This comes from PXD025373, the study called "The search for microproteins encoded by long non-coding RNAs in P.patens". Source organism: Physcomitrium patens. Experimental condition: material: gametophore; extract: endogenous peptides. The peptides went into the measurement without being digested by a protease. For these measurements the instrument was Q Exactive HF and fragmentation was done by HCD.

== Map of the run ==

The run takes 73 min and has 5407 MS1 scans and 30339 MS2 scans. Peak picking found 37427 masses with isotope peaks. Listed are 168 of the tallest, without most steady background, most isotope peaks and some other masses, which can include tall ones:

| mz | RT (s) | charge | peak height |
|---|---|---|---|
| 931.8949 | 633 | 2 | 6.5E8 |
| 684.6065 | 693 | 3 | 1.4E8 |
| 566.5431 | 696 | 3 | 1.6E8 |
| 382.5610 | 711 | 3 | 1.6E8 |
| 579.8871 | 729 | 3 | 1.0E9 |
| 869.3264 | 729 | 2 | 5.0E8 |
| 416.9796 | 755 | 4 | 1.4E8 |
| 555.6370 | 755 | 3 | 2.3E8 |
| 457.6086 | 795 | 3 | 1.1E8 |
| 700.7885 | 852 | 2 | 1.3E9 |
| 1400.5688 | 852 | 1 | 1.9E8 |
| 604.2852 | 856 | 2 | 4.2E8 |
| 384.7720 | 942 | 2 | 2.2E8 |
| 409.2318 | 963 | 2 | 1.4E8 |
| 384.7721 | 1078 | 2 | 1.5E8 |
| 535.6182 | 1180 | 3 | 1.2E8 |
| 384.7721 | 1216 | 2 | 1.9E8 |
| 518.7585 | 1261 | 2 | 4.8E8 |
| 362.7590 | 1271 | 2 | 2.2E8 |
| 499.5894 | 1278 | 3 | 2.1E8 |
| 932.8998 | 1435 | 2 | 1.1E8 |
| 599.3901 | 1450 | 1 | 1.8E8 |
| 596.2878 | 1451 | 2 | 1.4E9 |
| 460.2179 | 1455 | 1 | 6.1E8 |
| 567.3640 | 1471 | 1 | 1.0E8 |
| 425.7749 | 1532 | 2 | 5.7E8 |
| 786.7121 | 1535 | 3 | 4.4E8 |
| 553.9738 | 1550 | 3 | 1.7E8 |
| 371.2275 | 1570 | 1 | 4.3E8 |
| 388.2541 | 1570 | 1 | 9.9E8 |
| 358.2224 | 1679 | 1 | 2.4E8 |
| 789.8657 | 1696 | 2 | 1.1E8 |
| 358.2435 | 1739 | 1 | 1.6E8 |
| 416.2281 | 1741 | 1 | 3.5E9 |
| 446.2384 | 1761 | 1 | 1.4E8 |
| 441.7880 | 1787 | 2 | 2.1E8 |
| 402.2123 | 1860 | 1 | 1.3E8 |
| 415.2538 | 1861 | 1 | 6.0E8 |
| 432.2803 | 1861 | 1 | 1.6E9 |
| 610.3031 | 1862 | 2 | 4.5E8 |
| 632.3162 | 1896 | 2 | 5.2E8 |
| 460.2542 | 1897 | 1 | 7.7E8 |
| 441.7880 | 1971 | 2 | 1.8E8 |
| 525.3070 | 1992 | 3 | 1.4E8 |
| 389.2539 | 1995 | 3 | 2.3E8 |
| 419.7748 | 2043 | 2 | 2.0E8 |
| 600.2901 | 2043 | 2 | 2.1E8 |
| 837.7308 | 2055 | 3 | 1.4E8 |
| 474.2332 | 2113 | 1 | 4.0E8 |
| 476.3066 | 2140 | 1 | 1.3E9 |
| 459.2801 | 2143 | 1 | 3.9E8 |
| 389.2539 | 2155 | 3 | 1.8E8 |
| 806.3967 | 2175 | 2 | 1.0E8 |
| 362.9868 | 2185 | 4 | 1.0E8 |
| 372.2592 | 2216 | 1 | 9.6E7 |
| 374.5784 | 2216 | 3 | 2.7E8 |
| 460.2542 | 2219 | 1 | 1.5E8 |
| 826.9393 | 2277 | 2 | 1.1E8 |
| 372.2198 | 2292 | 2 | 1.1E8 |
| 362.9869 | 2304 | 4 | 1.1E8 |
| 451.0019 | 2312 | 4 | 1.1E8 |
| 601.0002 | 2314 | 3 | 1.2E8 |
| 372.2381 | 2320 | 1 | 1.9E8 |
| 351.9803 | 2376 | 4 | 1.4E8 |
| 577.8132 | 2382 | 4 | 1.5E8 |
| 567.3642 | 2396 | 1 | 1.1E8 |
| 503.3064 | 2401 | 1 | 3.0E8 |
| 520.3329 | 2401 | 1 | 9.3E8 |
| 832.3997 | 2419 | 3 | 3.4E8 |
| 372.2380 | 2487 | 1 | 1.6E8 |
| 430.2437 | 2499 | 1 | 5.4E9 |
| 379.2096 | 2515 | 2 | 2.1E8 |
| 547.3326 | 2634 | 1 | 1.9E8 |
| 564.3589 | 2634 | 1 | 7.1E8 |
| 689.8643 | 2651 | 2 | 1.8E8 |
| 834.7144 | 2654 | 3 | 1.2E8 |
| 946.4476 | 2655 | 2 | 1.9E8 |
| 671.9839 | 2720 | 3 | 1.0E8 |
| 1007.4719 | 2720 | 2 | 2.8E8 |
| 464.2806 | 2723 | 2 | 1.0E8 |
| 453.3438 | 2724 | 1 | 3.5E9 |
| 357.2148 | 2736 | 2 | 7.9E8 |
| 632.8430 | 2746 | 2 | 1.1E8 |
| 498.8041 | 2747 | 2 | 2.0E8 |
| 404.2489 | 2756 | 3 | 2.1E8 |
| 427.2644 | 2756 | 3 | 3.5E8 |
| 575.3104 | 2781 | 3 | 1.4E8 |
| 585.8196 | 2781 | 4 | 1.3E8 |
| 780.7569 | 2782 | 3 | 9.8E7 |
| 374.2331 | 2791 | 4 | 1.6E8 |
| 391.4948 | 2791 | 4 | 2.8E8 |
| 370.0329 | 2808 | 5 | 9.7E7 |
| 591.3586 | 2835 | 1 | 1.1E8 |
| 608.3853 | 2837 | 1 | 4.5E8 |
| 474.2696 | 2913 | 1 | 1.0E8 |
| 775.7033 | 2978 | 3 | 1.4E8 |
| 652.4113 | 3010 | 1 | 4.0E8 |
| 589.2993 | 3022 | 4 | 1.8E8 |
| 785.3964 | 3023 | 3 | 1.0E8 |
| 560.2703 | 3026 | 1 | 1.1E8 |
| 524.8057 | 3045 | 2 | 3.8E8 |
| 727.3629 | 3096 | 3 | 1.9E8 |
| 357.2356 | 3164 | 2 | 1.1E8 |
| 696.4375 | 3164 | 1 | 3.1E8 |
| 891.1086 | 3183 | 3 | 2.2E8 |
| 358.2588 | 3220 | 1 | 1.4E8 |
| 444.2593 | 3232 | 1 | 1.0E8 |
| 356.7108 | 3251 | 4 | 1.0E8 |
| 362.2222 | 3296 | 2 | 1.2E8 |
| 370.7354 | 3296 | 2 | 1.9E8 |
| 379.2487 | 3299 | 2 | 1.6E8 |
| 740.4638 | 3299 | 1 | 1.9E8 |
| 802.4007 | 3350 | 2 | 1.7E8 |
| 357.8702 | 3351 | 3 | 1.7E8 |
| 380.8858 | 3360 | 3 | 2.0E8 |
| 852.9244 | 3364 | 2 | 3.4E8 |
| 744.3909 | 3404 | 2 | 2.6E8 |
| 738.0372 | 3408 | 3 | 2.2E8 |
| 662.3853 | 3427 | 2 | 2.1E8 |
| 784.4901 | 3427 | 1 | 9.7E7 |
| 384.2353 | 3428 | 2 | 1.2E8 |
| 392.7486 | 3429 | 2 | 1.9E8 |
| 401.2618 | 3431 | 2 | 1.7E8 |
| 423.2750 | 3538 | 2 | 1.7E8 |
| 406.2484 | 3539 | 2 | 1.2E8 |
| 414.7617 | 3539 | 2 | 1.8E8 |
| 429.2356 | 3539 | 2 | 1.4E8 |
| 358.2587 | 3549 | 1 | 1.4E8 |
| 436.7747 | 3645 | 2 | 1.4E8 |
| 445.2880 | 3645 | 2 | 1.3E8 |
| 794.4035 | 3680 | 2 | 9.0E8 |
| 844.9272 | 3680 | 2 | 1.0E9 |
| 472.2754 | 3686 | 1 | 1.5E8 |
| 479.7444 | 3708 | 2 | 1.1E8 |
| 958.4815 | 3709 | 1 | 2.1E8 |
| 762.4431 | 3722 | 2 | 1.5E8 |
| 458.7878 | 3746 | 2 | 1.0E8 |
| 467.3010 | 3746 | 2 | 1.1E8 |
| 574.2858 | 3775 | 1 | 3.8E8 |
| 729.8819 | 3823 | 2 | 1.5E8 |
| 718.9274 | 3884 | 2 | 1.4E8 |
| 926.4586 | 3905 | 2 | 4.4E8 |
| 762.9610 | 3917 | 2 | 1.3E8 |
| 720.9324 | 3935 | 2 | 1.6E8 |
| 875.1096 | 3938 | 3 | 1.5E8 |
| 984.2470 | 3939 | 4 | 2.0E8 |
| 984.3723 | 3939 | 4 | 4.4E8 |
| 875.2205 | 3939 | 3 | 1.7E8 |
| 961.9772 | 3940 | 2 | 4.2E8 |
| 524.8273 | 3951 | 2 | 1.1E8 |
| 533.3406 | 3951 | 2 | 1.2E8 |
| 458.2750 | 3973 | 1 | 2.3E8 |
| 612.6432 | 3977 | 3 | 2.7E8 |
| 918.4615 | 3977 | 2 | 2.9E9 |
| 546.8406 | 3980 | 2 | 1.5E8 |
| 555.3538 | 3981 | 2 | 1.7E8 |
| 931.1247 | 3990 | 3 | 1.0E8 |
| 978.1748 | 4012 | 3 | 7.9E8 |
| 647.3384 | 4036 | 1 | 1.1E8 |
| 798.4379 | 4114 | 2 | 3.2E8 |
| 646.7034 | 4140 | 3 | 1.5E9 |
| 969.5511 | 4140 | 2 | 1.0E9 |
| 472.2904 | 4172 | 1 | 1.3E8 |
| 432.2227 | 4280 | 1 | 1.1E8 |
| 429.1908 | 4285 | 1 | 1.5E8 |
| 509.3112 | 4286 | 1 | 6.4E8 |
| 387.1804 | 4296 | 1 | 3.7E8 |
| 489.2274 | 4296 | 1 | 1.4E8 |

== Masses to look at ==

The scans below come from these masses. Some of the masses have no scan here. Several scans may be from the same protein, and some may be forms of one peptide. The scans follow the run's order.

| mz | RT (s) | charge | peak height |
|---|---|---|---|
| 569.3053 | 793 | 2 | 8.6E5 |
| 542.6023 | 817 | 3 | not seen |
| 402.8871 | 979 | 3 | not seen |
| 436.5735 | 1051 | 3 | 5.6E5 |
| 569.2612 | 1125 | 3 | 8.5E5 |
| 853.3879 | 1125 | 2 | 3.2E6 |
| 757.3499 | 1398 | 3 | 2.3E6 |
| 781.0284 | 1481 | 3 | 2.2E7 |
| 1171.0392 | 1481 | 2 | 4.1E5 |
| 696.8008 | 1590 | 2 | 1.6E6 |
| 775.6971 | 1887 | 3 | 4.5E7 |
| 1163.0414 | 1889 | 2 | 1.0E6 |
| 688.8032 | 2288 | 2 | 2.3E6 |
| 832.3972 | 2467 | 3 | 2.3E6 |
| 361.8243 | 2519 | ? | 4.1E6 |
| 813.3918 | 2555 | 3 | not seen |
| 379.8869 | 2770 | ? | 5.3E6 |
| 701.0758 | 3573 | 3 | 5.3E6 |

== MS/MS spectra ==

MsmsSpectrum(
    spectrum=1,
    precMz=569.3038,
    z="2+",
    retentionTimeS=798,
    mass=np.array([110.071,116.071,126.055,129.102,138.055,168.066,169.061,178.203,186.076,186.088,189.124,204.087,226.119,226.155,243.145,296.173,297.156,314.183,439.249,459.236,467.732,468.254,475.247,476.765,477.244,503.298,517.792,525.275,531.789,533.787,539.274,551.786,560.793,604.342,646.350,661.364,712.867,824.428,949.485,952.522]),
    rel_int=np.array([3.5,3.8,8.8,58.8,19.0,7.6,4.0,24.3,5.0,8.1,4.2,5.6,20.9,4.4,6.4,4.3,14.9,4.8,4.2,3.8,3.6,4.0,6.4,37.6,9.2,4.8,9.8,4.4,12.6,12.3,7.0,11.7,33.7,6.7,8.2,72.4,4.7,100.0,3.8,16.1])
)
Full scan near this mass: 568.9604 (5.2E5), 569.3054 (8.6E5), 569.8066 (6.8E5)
Identified fragments: 189.124 -> y2 +LG, 503.298 -> y5 +RSA, 604.342 -> y6 +T, 661.364 -> y7 +G, 824.428 -> y8 +Y, 952.522 -> y9 +K, 476.765 -> y9++, 533.787 -> y10++ +N, 186.088 -> b2 +AN, 314.183 -> b3 +K, 477.244 -> b4 +Y, 949.485 -> b9, 475.247 -> b9++, 531.789 -> b10++ +L, 243.145 -> y5-H2O++, 468.254 -> y9-NH3++, 525.275 -> y10-NH3++, 169.061 -> b2-NH3, 296.173 -> b3-H2O, 297.156 -> b3-NH3, 459.236 -> b4-H2O, 560.793 -> precursor-NH3++
Proposed sequence: ANKYGTRSALG, confident, 99%

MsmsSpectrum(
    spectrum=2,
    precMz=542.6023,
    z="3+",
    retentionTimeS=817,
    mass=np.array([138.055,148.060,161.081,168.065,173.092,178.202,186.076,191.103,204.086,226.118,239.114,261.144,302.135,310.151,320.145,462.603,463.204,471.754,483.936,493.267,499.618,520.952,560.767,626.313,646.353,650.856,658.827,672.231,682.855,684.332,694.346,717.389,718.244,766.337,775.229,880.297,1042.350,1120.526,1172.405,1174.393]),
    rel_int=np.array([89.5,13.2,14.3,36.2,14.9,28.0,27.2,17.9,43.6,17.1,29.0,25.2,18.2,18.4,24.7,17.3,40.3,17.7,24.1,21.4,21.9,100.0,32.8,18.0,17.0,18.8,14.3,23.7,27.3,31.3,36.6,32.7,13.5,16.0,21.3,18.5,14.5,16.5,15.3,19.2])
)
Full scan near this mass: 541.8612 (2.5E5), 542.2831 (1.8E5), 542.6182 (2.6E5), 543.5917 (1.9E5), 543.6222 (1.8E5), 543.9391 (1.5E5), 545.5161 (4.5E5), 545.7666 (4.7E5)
Identified fragments: 766.337 -> y6, 1120.526 -> y9 +PEK, 560.767 -> y9++, 658.827 -> y11++ +PV, 694.346 -> y12++ +A, 239.114 -> b2 +TH, 310.151 -> b3 +A
Proposed sequence: THAPVPEKDYREPS, probable, 90%

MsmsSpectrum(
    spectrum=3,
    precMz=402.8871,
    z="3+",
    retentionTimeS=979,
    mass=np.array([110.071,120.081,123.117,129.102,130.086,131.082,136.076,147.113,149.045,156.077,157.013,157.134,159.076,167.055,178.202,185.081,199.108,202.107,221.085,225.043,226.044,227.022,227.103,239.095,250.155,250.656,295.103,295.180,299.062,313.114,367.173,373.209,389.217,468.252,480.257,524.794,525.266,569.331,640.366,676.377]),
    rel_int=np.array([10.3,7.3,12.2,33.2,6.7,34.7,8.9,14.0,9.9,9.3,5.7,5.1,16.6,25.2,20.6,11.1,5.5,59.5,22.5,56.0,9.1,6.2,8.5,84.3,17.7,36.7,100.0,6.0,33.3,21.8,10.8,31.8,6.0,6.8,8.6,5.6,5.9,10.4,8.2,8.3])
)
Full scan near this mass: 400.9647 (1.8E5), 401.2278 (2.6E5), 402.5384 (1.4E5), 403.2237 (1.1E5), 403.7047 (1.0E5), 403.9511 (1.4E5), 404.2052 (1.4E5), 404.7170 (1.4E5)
Identified fragments: 147.113 -> y1 +K, 373.209 -> y3 +PE, 569.331 -> y5 +PV, 640.366 -> y6 +A, 389.217 -> y7++ +H, 468.252 -> y9++ +GT, 524.794 -> y10++ +L, 159.076 -> b2 +SA, 129.102 -> y1-H2O, 130.086 -> y1-NH3, 131.082 -> a2, 110.071 -> imm. H
Proposed sequence: SALGTHAPVPEK, confident, 99%

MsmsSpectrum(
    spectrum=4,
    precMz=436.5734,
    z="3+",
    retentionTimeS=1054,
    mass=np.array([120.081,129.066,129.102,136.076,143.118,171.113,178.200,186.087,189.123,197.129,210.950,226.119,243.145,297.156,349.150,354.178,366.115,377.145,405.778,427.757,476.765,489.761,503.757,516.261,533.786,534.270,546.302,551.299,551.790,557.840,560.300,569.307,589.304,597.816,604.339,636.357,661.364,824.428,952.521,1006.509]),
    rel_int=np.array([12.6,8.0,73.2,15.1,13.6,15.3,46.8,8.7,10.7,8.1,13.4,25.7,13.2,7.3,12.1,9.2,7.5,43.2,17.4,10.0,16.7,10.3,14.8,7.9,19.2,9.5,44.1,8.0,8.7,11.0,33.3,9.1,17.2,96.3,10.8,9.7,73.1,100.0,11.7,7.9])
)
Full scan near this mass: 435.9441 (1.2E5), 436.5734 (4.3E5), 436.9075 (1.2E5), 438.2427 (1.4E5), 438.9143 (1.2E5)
Relative to scan 1, this peptide measures about 170.11 Da heavier. Recurring here: that scan's y2, y6, y7, y8, y9, y9++ and y10++. Shifted by that mass, divided by the ion's charge: that scan's b9++ to 560.300 (b11++ here).
Identified fragments: 189.123 -> y2 +LG, 604.339 -> y6, 661.364 -> y7 +G, 824.428 -> y8 +Y, 952.521 -> y9 +K, 476.765 -> y9++, 533.786 -> y10++ +N, 569.307 -> y11++ +A, 597.816 -> y12++ +G, 171.113 -> b2 +LG, 560.300 -> b11++, 243.145 -> y5-H2O++, 589.304 -> y12-NH3++, 551.299 -> b11-H2O++, 551.790 -> b11-NH3++, 143.118 -> a2, 129.066 -> int GA, 186.087 -> int AN, 136.076 -> imm. Y
Proposed sequence: LGANKYGTRSALG, confident, 99%

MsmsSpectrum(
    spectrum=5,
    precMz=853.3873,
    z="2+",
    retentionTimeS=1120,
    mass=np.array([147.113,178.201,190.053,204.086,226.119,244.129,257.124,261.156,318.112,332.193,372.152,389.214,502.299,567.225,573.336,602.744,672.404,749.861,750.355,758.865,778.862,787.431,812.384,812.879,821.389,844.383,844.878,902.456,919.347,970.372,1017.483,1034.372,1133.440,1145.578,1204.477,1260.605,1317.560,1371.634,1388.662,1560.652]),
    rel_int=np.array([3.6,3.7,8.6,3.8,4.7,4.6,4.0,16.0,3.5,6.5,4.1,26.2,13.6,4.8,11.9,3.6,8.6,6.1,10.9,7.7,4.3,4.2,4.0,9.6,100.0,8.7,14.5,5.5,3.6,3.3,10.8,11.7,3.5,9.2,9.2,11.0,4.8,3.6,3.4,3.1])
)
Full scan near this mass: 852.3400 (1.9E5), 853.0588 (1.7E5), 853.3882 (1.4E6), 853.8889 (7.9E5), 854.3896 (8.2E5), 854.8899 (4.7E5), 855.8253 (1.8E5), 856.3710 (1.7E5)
Identified fragments: 147.113 -> y1 +K, 261.156 -> y2 +N, 332.193 -> y3 +A, 389.214 -> y4 +G, 502.299 -> y5 +L, 573.336 -> y6 +A, 672.404 -> y7 +V, 787.431 -> y8 +D, 902.456 -> y9 +D, 1017.483 -> y10 +D, 1145.578 -> y11 +K, 1260.605 -> y12 +D, 1388.662 -> y13 +Q, 758.865 -> y14++ +Q, 190.053 -> b1 +(ac)-M(ox), 318.112 -> b2 +Q, 919.347 -> b7, 1034.372 -> b8 +D, 1133.440 -> b9 +V, 567.225 -> b9++, 1204.477 -> b10 +A, 602.744 -> b10++, 1317.560 -> b11 +L, 244.129 -> y2-NH3, 1371.634 -> y13-NH3, 749.861 -> y14-H2O++, 750.355 -> y14-NH3++, 970.372 -> b8-CH4SO, 821.389 -> precursor-CH4SO++, 844.383 -> precursor-H2O++, 844.878 -> precursor-NH3++, 257.124 -> int QQ, 372.152 -> int QQD
Proposed sequence: (ac)-M(ox)QQDKDDDVALGANK, confident, 99%

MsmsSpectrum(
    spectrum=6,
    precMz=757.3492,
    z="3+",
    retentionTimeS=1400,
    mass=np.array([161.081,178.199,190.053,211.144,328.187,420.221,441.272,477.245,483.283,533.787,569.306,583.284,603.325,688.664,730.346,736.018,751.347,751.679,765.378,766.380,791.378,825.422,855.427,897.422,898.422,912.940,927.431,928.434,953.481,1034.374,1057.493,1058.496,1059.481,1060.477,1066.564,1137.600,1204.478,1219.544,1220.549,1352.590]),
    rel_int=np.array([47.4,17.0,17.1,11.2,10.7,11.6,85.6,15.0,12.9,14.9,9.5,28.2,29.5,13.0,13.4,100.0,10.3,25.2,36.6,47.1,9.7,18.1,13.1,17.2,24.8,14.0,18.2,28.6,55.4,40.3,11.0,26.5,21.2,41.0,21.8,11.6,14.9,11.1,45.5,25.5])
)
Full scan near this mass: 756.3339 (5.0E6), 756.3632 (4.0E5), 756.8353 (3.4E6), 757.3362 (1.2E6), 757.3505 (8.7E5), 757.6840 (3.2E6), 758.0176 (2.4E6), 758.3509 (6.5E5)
Relative to scan 5, this peptide measures about 564.27 Da heavier. Shared peaks include scan 5's b1, b8 and b10. Moved by the same mass: that scan's y2 to 825.422 (y7 here), y4 to 953.481 (y9 here), y5 to 1066.564 (y10 here), y6 to 1137.600 (y11 here).
Identified fragments: 420.221 -> y4, 583.284 -> y5 +Y, 825.422 -> y7 +NK, 953.481 -> y9 +GA, 477.245 -> y9++, 1066.564 -> y10 +L, 533.787 -> y10++, 1137.600 -> y11 +A, 569.306 -> y11++, 791.378 -> y15++, 855.427 -> y16++ +K, 912.940 -> y17++ +D, 190.053 -> b1 +(ac)-M(ox), 1034.374 -> b8, 1204.478 -> b10 +VA, 736.018 -> precursor-CH4SO+++, 751.347 -> precursor-H2O+++, 751.679 -> precursor-NH3+++
Proposed sequence: (ac)-M(ox)QQDKDDDVALGANKYGTRS, confident, 99%

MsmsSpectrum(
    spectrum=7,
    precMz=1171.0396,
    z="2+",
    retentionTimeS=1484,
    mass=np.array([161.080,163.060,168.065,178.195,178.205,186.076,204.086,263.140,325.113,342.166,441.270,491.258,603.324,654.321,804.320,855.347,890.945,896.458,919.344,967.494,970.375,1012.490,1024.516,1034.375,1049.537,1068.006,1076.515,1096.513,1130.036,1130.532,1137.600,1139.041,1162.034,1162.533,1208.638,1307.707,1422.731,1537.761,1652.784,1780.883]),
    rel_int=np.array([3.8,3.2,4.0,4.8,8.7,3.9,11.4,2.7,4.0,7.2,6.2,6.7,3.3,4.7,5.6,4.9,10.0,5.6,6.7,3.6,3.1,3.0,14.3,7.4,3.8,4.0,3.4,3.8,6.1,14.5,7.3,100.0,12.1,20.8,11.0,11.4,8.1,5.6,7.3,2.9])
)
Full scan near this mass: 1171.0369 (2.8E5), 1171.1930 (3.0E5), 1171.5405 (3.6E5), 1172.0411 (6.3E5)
Relative to scan 6, the neutral mass is about 71.04 Da heavier. Recurring here: scan 6's b8. Shifted by that mass: that scan's y4 to 491.258 (y5 here), y5 to 654.321 (y6 here), y7 to 896.458 (y8 here), y9 to 1024.516 (y10 here), y10 to 1137.600 (y11 here).
Identified fragments: 491.258 -> y5, 654.321 -> y6 +Y, 896.458 -> y8 +NK, 967.494 -> y9 +A, 1024.516 -> y10 +G, 1137.600 -> y11 +L, 1208.638 -> y12 +A, 1307.707 -> y13 +V, 1422.731 -> y14 +D, 1537.761 -> y15 +D, 1652.784 -> y16 +D, 1780.883 -> y17 +K, 890.945 -> y17++, 1012.490 -> y19++ +QD, 1076.515 -> y20++ +Q, 804.320 -> b6, 919.344 -> b7 +D, 1034.375 -> b8 +D, 1068.006 -> y20-NH3++, 855.347 -> b7-CH4SO, 970.375 -> b8-CH4SO, 1139.041 -> precursor-CH4SO++, 1162.034 -> precursor-H2O++, 1162.533 -> precursor-NH3++
Proposed sequence: (ac)-M(ox)QQDKDDDVALGANKYGTRSA, confident, 99%

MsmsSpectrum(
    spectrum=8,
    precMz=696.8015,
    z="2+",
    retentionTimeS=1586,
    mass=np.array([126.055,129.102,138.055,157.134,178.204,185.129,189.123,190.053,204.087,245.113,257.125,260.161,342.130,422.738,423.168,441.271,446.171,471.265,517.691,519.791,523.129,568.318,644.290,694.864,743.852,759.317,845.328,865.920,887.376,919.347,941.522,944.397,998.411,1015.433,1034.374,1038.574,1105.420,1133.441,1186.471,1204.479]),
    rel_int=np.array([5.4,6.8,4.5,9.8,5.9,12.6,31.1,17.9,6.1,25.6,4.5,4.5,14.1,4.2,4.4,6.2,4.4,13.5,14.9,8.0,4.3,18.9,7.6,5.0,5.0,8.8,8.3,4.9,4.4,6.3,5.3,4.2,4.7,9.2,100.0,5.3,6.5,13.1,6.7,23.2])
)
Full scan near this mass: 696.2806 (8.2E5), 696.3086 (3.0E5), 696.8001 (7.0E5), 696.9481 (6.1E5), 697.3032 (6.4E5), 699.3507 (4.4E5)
Compared with scan 5, this peptide measures about 313.17 Da lighter. Recurring here: scan 5's b1, b7, b8, b9 and b10. Shifted by that mass: scan 5's y5 to 189.123 (y2 here), y6 to 260.161 (y3 here).
Identified fragments: 189.123 -> y2 +LG, 260.161 -> y3 +A, 190.053 -> b1 +(ac)-M(ox), 446.171 -> b3 +QQ, 919.347 -> b7, 1034.374 -> b8 +D, 517.691 -> b8++, 1133.441 -> b9 +V, 1204.479 -> b10 +A, 1186.471 -> b10-H2O, 157.134 -> int AL-CO, 185.129 -> int AL, 257.125 -> int QQ
Proposed sequence: (ac)-M(ox)QQDKDDDVALG, confident, 99%

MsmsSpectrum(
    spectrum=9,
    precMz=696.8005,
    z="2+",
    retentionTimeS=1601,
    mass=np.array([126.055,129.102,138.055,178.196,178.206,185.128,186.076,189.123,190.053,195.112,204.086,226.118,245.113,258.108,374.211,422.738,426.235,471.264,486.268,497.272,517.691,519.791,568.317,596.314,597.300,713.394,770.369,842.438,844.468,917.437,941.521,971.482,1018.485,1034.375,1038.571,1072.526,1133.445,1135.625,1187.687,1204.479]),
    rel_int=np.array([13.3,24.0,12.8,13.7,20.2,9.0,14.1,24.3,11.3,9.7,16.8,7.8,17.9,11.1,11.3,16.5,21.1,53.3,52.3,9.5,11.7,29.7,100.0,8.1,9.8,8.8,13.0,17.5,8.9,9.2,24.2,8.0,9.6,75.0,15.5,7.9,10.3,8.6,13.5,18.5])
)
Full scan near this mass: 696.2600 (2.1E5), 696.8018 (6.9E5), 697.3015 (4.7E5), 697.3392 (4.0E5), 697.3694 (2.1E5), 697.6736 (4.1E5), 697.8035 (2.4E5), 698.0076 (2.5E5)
The same precursor as scan 8 and at about the same time. Recurring here: that scan's b1, b8, b8++, b9, b10 and y2.
Identified fragments: 189.123 -> y2 +LG, 190.053 -> b1 +(ac)-M(ox), 1034.375 -> b8, 517.691 -> b8++, 1133.445 -> b9 +V, 1204.479 -> b10 +A
Proposed sequence: (ac)-M(ox)QQDKDDDVALG, probable, 90%

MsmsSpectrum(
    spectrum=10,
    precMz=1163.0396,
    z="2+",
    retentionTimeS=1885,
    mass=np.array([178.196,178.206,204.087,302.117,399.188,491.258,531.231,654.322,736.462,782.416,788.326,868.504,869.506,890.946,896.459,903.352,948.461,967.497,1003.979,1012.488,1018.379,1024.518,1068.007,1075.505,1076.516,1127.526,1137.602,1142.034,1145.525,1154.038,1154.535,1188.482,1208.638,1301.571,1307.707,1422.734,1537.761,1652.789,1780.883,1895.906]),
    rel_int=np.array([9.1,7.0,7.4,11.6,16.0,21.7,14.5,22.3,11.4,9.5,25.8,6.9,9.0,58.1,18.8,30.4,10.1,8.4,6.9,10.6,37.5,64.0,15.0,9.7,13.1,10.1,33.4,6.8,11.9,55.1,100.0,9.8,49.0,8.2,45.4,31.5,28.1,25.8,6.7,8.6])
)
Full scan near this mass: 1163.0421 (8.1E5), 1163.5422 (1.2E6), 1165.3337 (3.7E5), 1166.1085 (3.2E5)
Compared with scan 7, the neutral mass is about 16.00 Da lighter. Shared peaks include scan 7's y13, y14, y15, y16, y17, y17++, y19++ and y20++. Moved by the same mass: scan 7's b6 to 788.326, b7 to 903.352, b8 to 1018.379.
Identified fragments: 491.258 -> y5, 654.322 -> y6 +Y, 782.416 -> y7 +K, 896.459 -> y8 +N, 967.497 -> y9 +A, 1024.518 -> y10 +G, 1137.602 -> y11 +L, 1208.638 -> y12 +A, 1307.707 -> y13 +V, 1422.734 -> y14 +D, 1537.761 -> y15 +D, 1652.789 -> y16 +D, 1780.883 -> y17 +K, 890.946 -> y17++, 1895.906 -> y18 +D, 948.461 -> y18++, 1012.488 -> y19++ +Q, 1076.516 -> y20++ +Q, 302.117 -> b2 +(ac)-MQ, 788.326 -> b6, 903.352 -> b7 +D, 1018.379 -> b8 +D, 1188.482 -> b10 +VA, 1301.571 -> b11 +L, 1003.979 -> y19-NH3++, 1068.007 -> y20-NH3++, 1154.038 -> precursor-H2O++, 1154.535 -> precursor-NH3++
Proposed sequence: (ac)-MQQDKDDDVALGANKYGTRSA, confident, 99%

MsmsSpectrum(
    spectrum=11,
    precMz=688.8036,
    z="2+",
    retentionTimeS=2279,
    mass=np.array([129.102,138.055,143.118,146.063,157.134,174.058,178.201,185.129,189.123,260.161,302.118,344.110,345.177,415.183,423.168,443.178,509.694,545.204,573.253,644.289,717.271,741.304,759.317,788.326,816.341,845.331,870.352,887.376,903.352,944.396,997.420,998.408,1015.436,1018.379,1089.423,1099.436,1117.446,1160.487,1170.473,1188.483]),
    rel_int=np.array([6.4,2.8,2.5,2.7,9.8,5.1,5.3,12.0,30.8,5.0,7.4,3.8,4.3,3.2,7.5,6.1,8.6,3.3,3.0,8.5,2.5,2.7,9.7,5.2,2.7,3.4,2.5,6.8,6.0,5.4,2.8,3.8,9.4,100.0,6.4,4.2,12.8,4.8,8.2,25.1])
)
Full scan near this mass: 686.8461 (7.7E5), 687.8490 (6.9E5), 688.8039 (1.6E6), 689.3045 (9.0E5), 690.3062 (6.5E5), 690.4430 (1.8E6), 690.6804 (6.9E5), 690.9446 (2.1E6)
Against scan 9, the neutral mass is about 15.99 Da lighter. The peaks in common include scan 9's y2. Moved by the same mass, divided by the ion's charge: that scan's b1 to 174.058, b8 to 1018.379, b8++ to 509.694, b9 to 1117.446, b10 to 1188.483.
Identified fragments: 189.123 -> y2 +LG, 260.161 -> y3 +A, 174.058 -> b1 +(ac)-M, 302.118 -> b2 +Q, 545.204 -> b4 +QD, 788.326 -> b6 +KD, 903.352 -> b7 +D, 1018.379 -> b8 +D, 509.694 -> b8++, 1117.446 -> b9 +V, 1188.483 -> b10 +A, 443.178 -> b7-H2O++, 1099.436 -> b9-H2O, 1170.473 -> b10-H2O, 146.063 -> a1, 1160.487 -> a10, 157.134 -> int AL-CO, 185.129 -> int AL
Proposed sequence: (ac)-MQQDKDDDVALG, confident, 99%

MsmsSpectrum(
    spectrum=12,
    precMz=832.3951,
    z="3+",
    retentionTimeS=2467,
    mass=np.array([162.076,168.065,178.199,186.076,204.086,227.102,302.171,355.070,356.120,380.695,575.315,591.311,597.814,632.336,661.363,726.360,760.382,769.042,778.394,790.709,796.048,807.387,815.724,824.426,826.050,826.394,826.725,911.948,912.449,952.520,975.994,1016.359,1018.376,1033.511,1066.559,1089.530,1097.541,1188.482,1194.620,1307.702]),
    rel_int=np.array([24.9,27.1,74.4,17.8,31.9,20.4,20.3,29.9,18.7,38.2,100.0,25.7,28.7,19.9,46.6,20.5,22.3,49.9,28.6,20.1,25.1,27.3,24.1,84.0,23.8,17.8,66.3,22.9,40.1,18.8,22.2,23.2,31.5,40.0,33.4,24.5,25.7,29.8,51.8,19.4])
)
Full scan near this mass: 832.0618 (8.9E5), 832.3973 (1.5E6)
Relative to scan 10, the neutral mass is about 170.10 Da heavier. The peaks in common include scan 10's b8 and b10. Moved by the same mass: scan 10's y5 to 661.363 (y7 here), y6 to 824.426 (y8 here), y7 to 952.520 (y9 here), y8 to 1066.559 (y10 here), y10 to 1194.620 (y12 here).
Identified fragments: 661.363 -> y7, 824.426 -> y8 +Y, 952.520 -> y9 +K, 1066.559 -> y10 +N, 1194.620 -> y12 +GA, 597.814 -> y12++, 1307.702 -> y13 +L, 911.948 -> y18++, 975.994 -> y19++ +K, 1033.511 -> y20++ +D, 1097.541 -> y21++ +Q, 1018.376 -> b8, 1188.482 -> b10 +VA, 826.394 -> precursor-H2O+++, 826.725 -> precursor-NH3+++, 912.449 -> y18++ iso1
Proposed sequence: (ac)-MQQDKDDDVALGANKYGTRSALG, confident, 99%

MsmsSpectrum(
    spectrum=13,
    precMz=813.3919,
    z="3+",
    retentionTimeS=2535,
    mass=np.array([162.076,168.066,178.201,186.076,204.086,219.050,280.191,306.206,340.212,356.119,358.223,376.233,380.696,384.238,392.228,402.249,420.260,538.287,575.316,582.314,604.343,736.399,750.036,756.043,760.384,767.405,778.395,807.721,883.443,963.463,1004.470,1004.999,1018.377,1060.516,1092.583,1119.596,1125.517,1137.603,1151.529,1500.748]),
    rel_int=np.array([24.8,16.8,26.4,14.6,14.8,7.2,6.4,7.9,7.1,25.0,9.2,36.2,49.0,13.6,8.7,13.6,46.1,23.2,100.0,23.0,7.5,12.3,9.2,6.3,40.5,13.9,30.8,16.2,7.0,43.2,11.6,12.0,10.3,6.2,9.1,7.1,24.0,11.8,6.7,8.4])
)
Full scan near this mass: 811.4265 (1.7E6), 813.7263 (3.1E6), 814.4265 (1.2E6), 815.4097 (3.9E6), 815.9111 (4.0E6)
Relative to scan 12, this peptide measures about 57.01 Da lighter. Recurring here: that scan's b8. Shifted by that mass, divided by the ion's charge: that scan's y7 to 604.343 (y6 here), y8 to 767.405 (y7 here), y12 to 1137.603 (y11 here), y18++ to 883.443 (y17++ here), y20++ to 1004.999 (y19++ here).
Identified fragments: 604.343 -> y6, 767.405 -> y7 +Y, 1137.603 -> y11, 883.443 -> y17++, 1004.999 -> y19++ +DK, 1018.377 -> b8, 1119.596 -> y11-H2O, 1060.516 -> y20-NH3++, 807.721 -> precursor-NH3+++
Proposed sequence: (ac)-MQQDKDDDVALGANKYGTRSAL, probable, 90%

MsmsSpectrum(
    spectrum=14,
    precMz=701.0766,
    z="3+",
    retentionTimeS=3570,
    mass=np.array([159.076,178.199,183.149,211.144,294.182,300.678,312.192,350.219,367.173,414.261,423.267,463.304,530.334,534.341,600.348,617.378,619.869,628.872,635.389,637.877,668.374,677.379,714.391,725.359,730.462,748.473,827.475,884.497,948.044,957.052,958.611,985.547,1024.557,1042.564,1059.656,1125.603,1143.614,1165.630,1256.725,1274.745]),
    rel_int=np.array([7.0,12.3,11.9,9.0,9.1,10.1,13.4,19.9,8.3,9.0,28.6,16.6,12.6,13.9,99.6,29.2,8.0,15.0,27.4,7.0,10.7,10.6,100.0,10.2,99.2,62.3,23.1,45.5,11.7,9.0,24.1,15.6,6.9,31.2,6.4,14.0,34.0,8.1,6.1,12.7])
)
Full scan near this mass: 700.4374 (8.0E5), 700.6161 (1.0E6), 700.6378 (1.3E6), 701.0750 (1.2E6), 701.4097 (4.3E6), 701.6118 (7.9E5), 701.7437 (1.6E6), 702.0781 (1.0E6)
Identified fragments: 600.348 -> y6, 300.678 -> y6++, 714.391 -> y7 +N, 827.475 -> y8 +I, 884.497 -> y9 +G, 985.547 -> y10 +T, 1042.564 -> y11 +G, 1143.614 -> y12 +T, 677.379 -> y14++ +PI, 350.219 -> b3 +LVH, 463.304 -> b4 +L, 534.341 -> b5 +A, 635.389 -> b6 +T, 748.473 -> b7 +I, 423.267 -> b8++ +P, 958.611 -> b9 +I, 1059.656 -> b10 +T, 530.334 -> b10++, 1274.745 -> b13 +GTG, 637.877 -> b13++, 957.052 -> b19++, 1024.557 -> y11-H2O, 1125.603 -> y12-H2O, 668.374 -> y14-H2O++, 617.378 -> b6-H2O, 730.462 -> b7-H2O, 414.261 -> b8-H2O++, 628.872 -> b13-H2O++, 948.044 -> b19-H2O++, 159.076 -> int TG, 183.149 -> int IP-CO, 211.144 -> int IP, 294.182 -> int TIP-H2O, 312.192 -> int TIP
Proposed sequence: LVHLATIPITGTGINPARSLG, confident, 99%

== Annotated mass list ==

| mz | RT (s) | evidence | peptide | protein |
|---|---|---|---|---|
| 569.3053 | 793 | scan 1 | ANKYGTRSALG | Uncharacterized protein (A9SPX3) |
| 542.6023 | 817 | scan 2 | THAPVPEKDYREPS | Uncharacterized protein (A9SPX3) |
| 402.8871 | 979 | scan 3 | SALGTHAPVPEK | Uncharacterized protein (A9SPX3) |
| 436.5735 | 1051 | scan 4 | LGANKYGTRSALG | Uncharacterized protein (A9SPX3) |
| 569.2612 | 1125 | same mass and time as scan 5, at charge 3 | (ac)-M(ox)QQDKDDDVALGANK | Uncharacterized protein (A9SPX3) |
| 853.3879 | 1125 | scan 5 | (ac)-M(ox)QQDKDDDVALGANK | Uncharacterized protein (A9SPX3) |
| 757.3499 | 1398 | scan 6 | (ac)-M(ox)QQDKDDDVALGANKYGTRS | Uncharacterized protein (A9SPX3) |
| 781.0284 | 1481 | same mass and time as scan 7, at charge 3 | (ac)-M(ox)QQDKDDDVALGANKYGTRSA | Uncharacterized protein (A9SPX3) |
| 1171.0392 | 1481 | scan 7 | (ac)-M(ox)QQDKDDDVALGANKYGTRSA | Uncharacterized protein (A9SPX3) |
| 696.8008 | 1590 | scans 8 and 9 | (ac)-M(ox)QQDKDDDVALG | Uncharacterized protein (A9SPX3) |
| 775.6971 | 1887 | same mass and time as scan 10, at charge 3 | (ac)-MQQDKDDDVALGANKYGTRSA | Uncharacterized protein (A9SPX3) |
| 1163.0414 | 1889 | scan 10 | (ac)-MQQDKDDDVALGANKYGTRSA | Uncharacterized protein (A9SPX3) |
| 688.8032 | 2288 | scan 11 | (ac)-MQQDKDDDVALG | Uncharacterized protein (A9SPX3) |
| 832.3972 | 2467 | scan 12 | (ac)-MQQDKDDDVALGANKYGTRSALG | Uncharacterized protein (A9SPX3) |
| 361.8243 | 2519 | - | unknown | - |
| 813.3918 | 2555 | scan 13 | (ac)-MQQDKDDDVALGANKYGTRSAL | Uncharacterized protein (A9SPX3) |
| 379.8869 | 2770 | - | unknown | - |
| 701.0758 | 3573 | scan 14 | LVHLATIPITGTGINPARSLG | Uncharacterized protein (A9SPX3) |

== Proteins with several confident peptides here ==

- Scans 1, 2, 3, 4, 5, 6, 7, 8, 9, 10, 11, 12, 13 and 14: 11 peptides of Uncharacterized protein (LOC112281367, A9SPX3). These scans cover residues 1-37 and 223-243 of its 289 residues.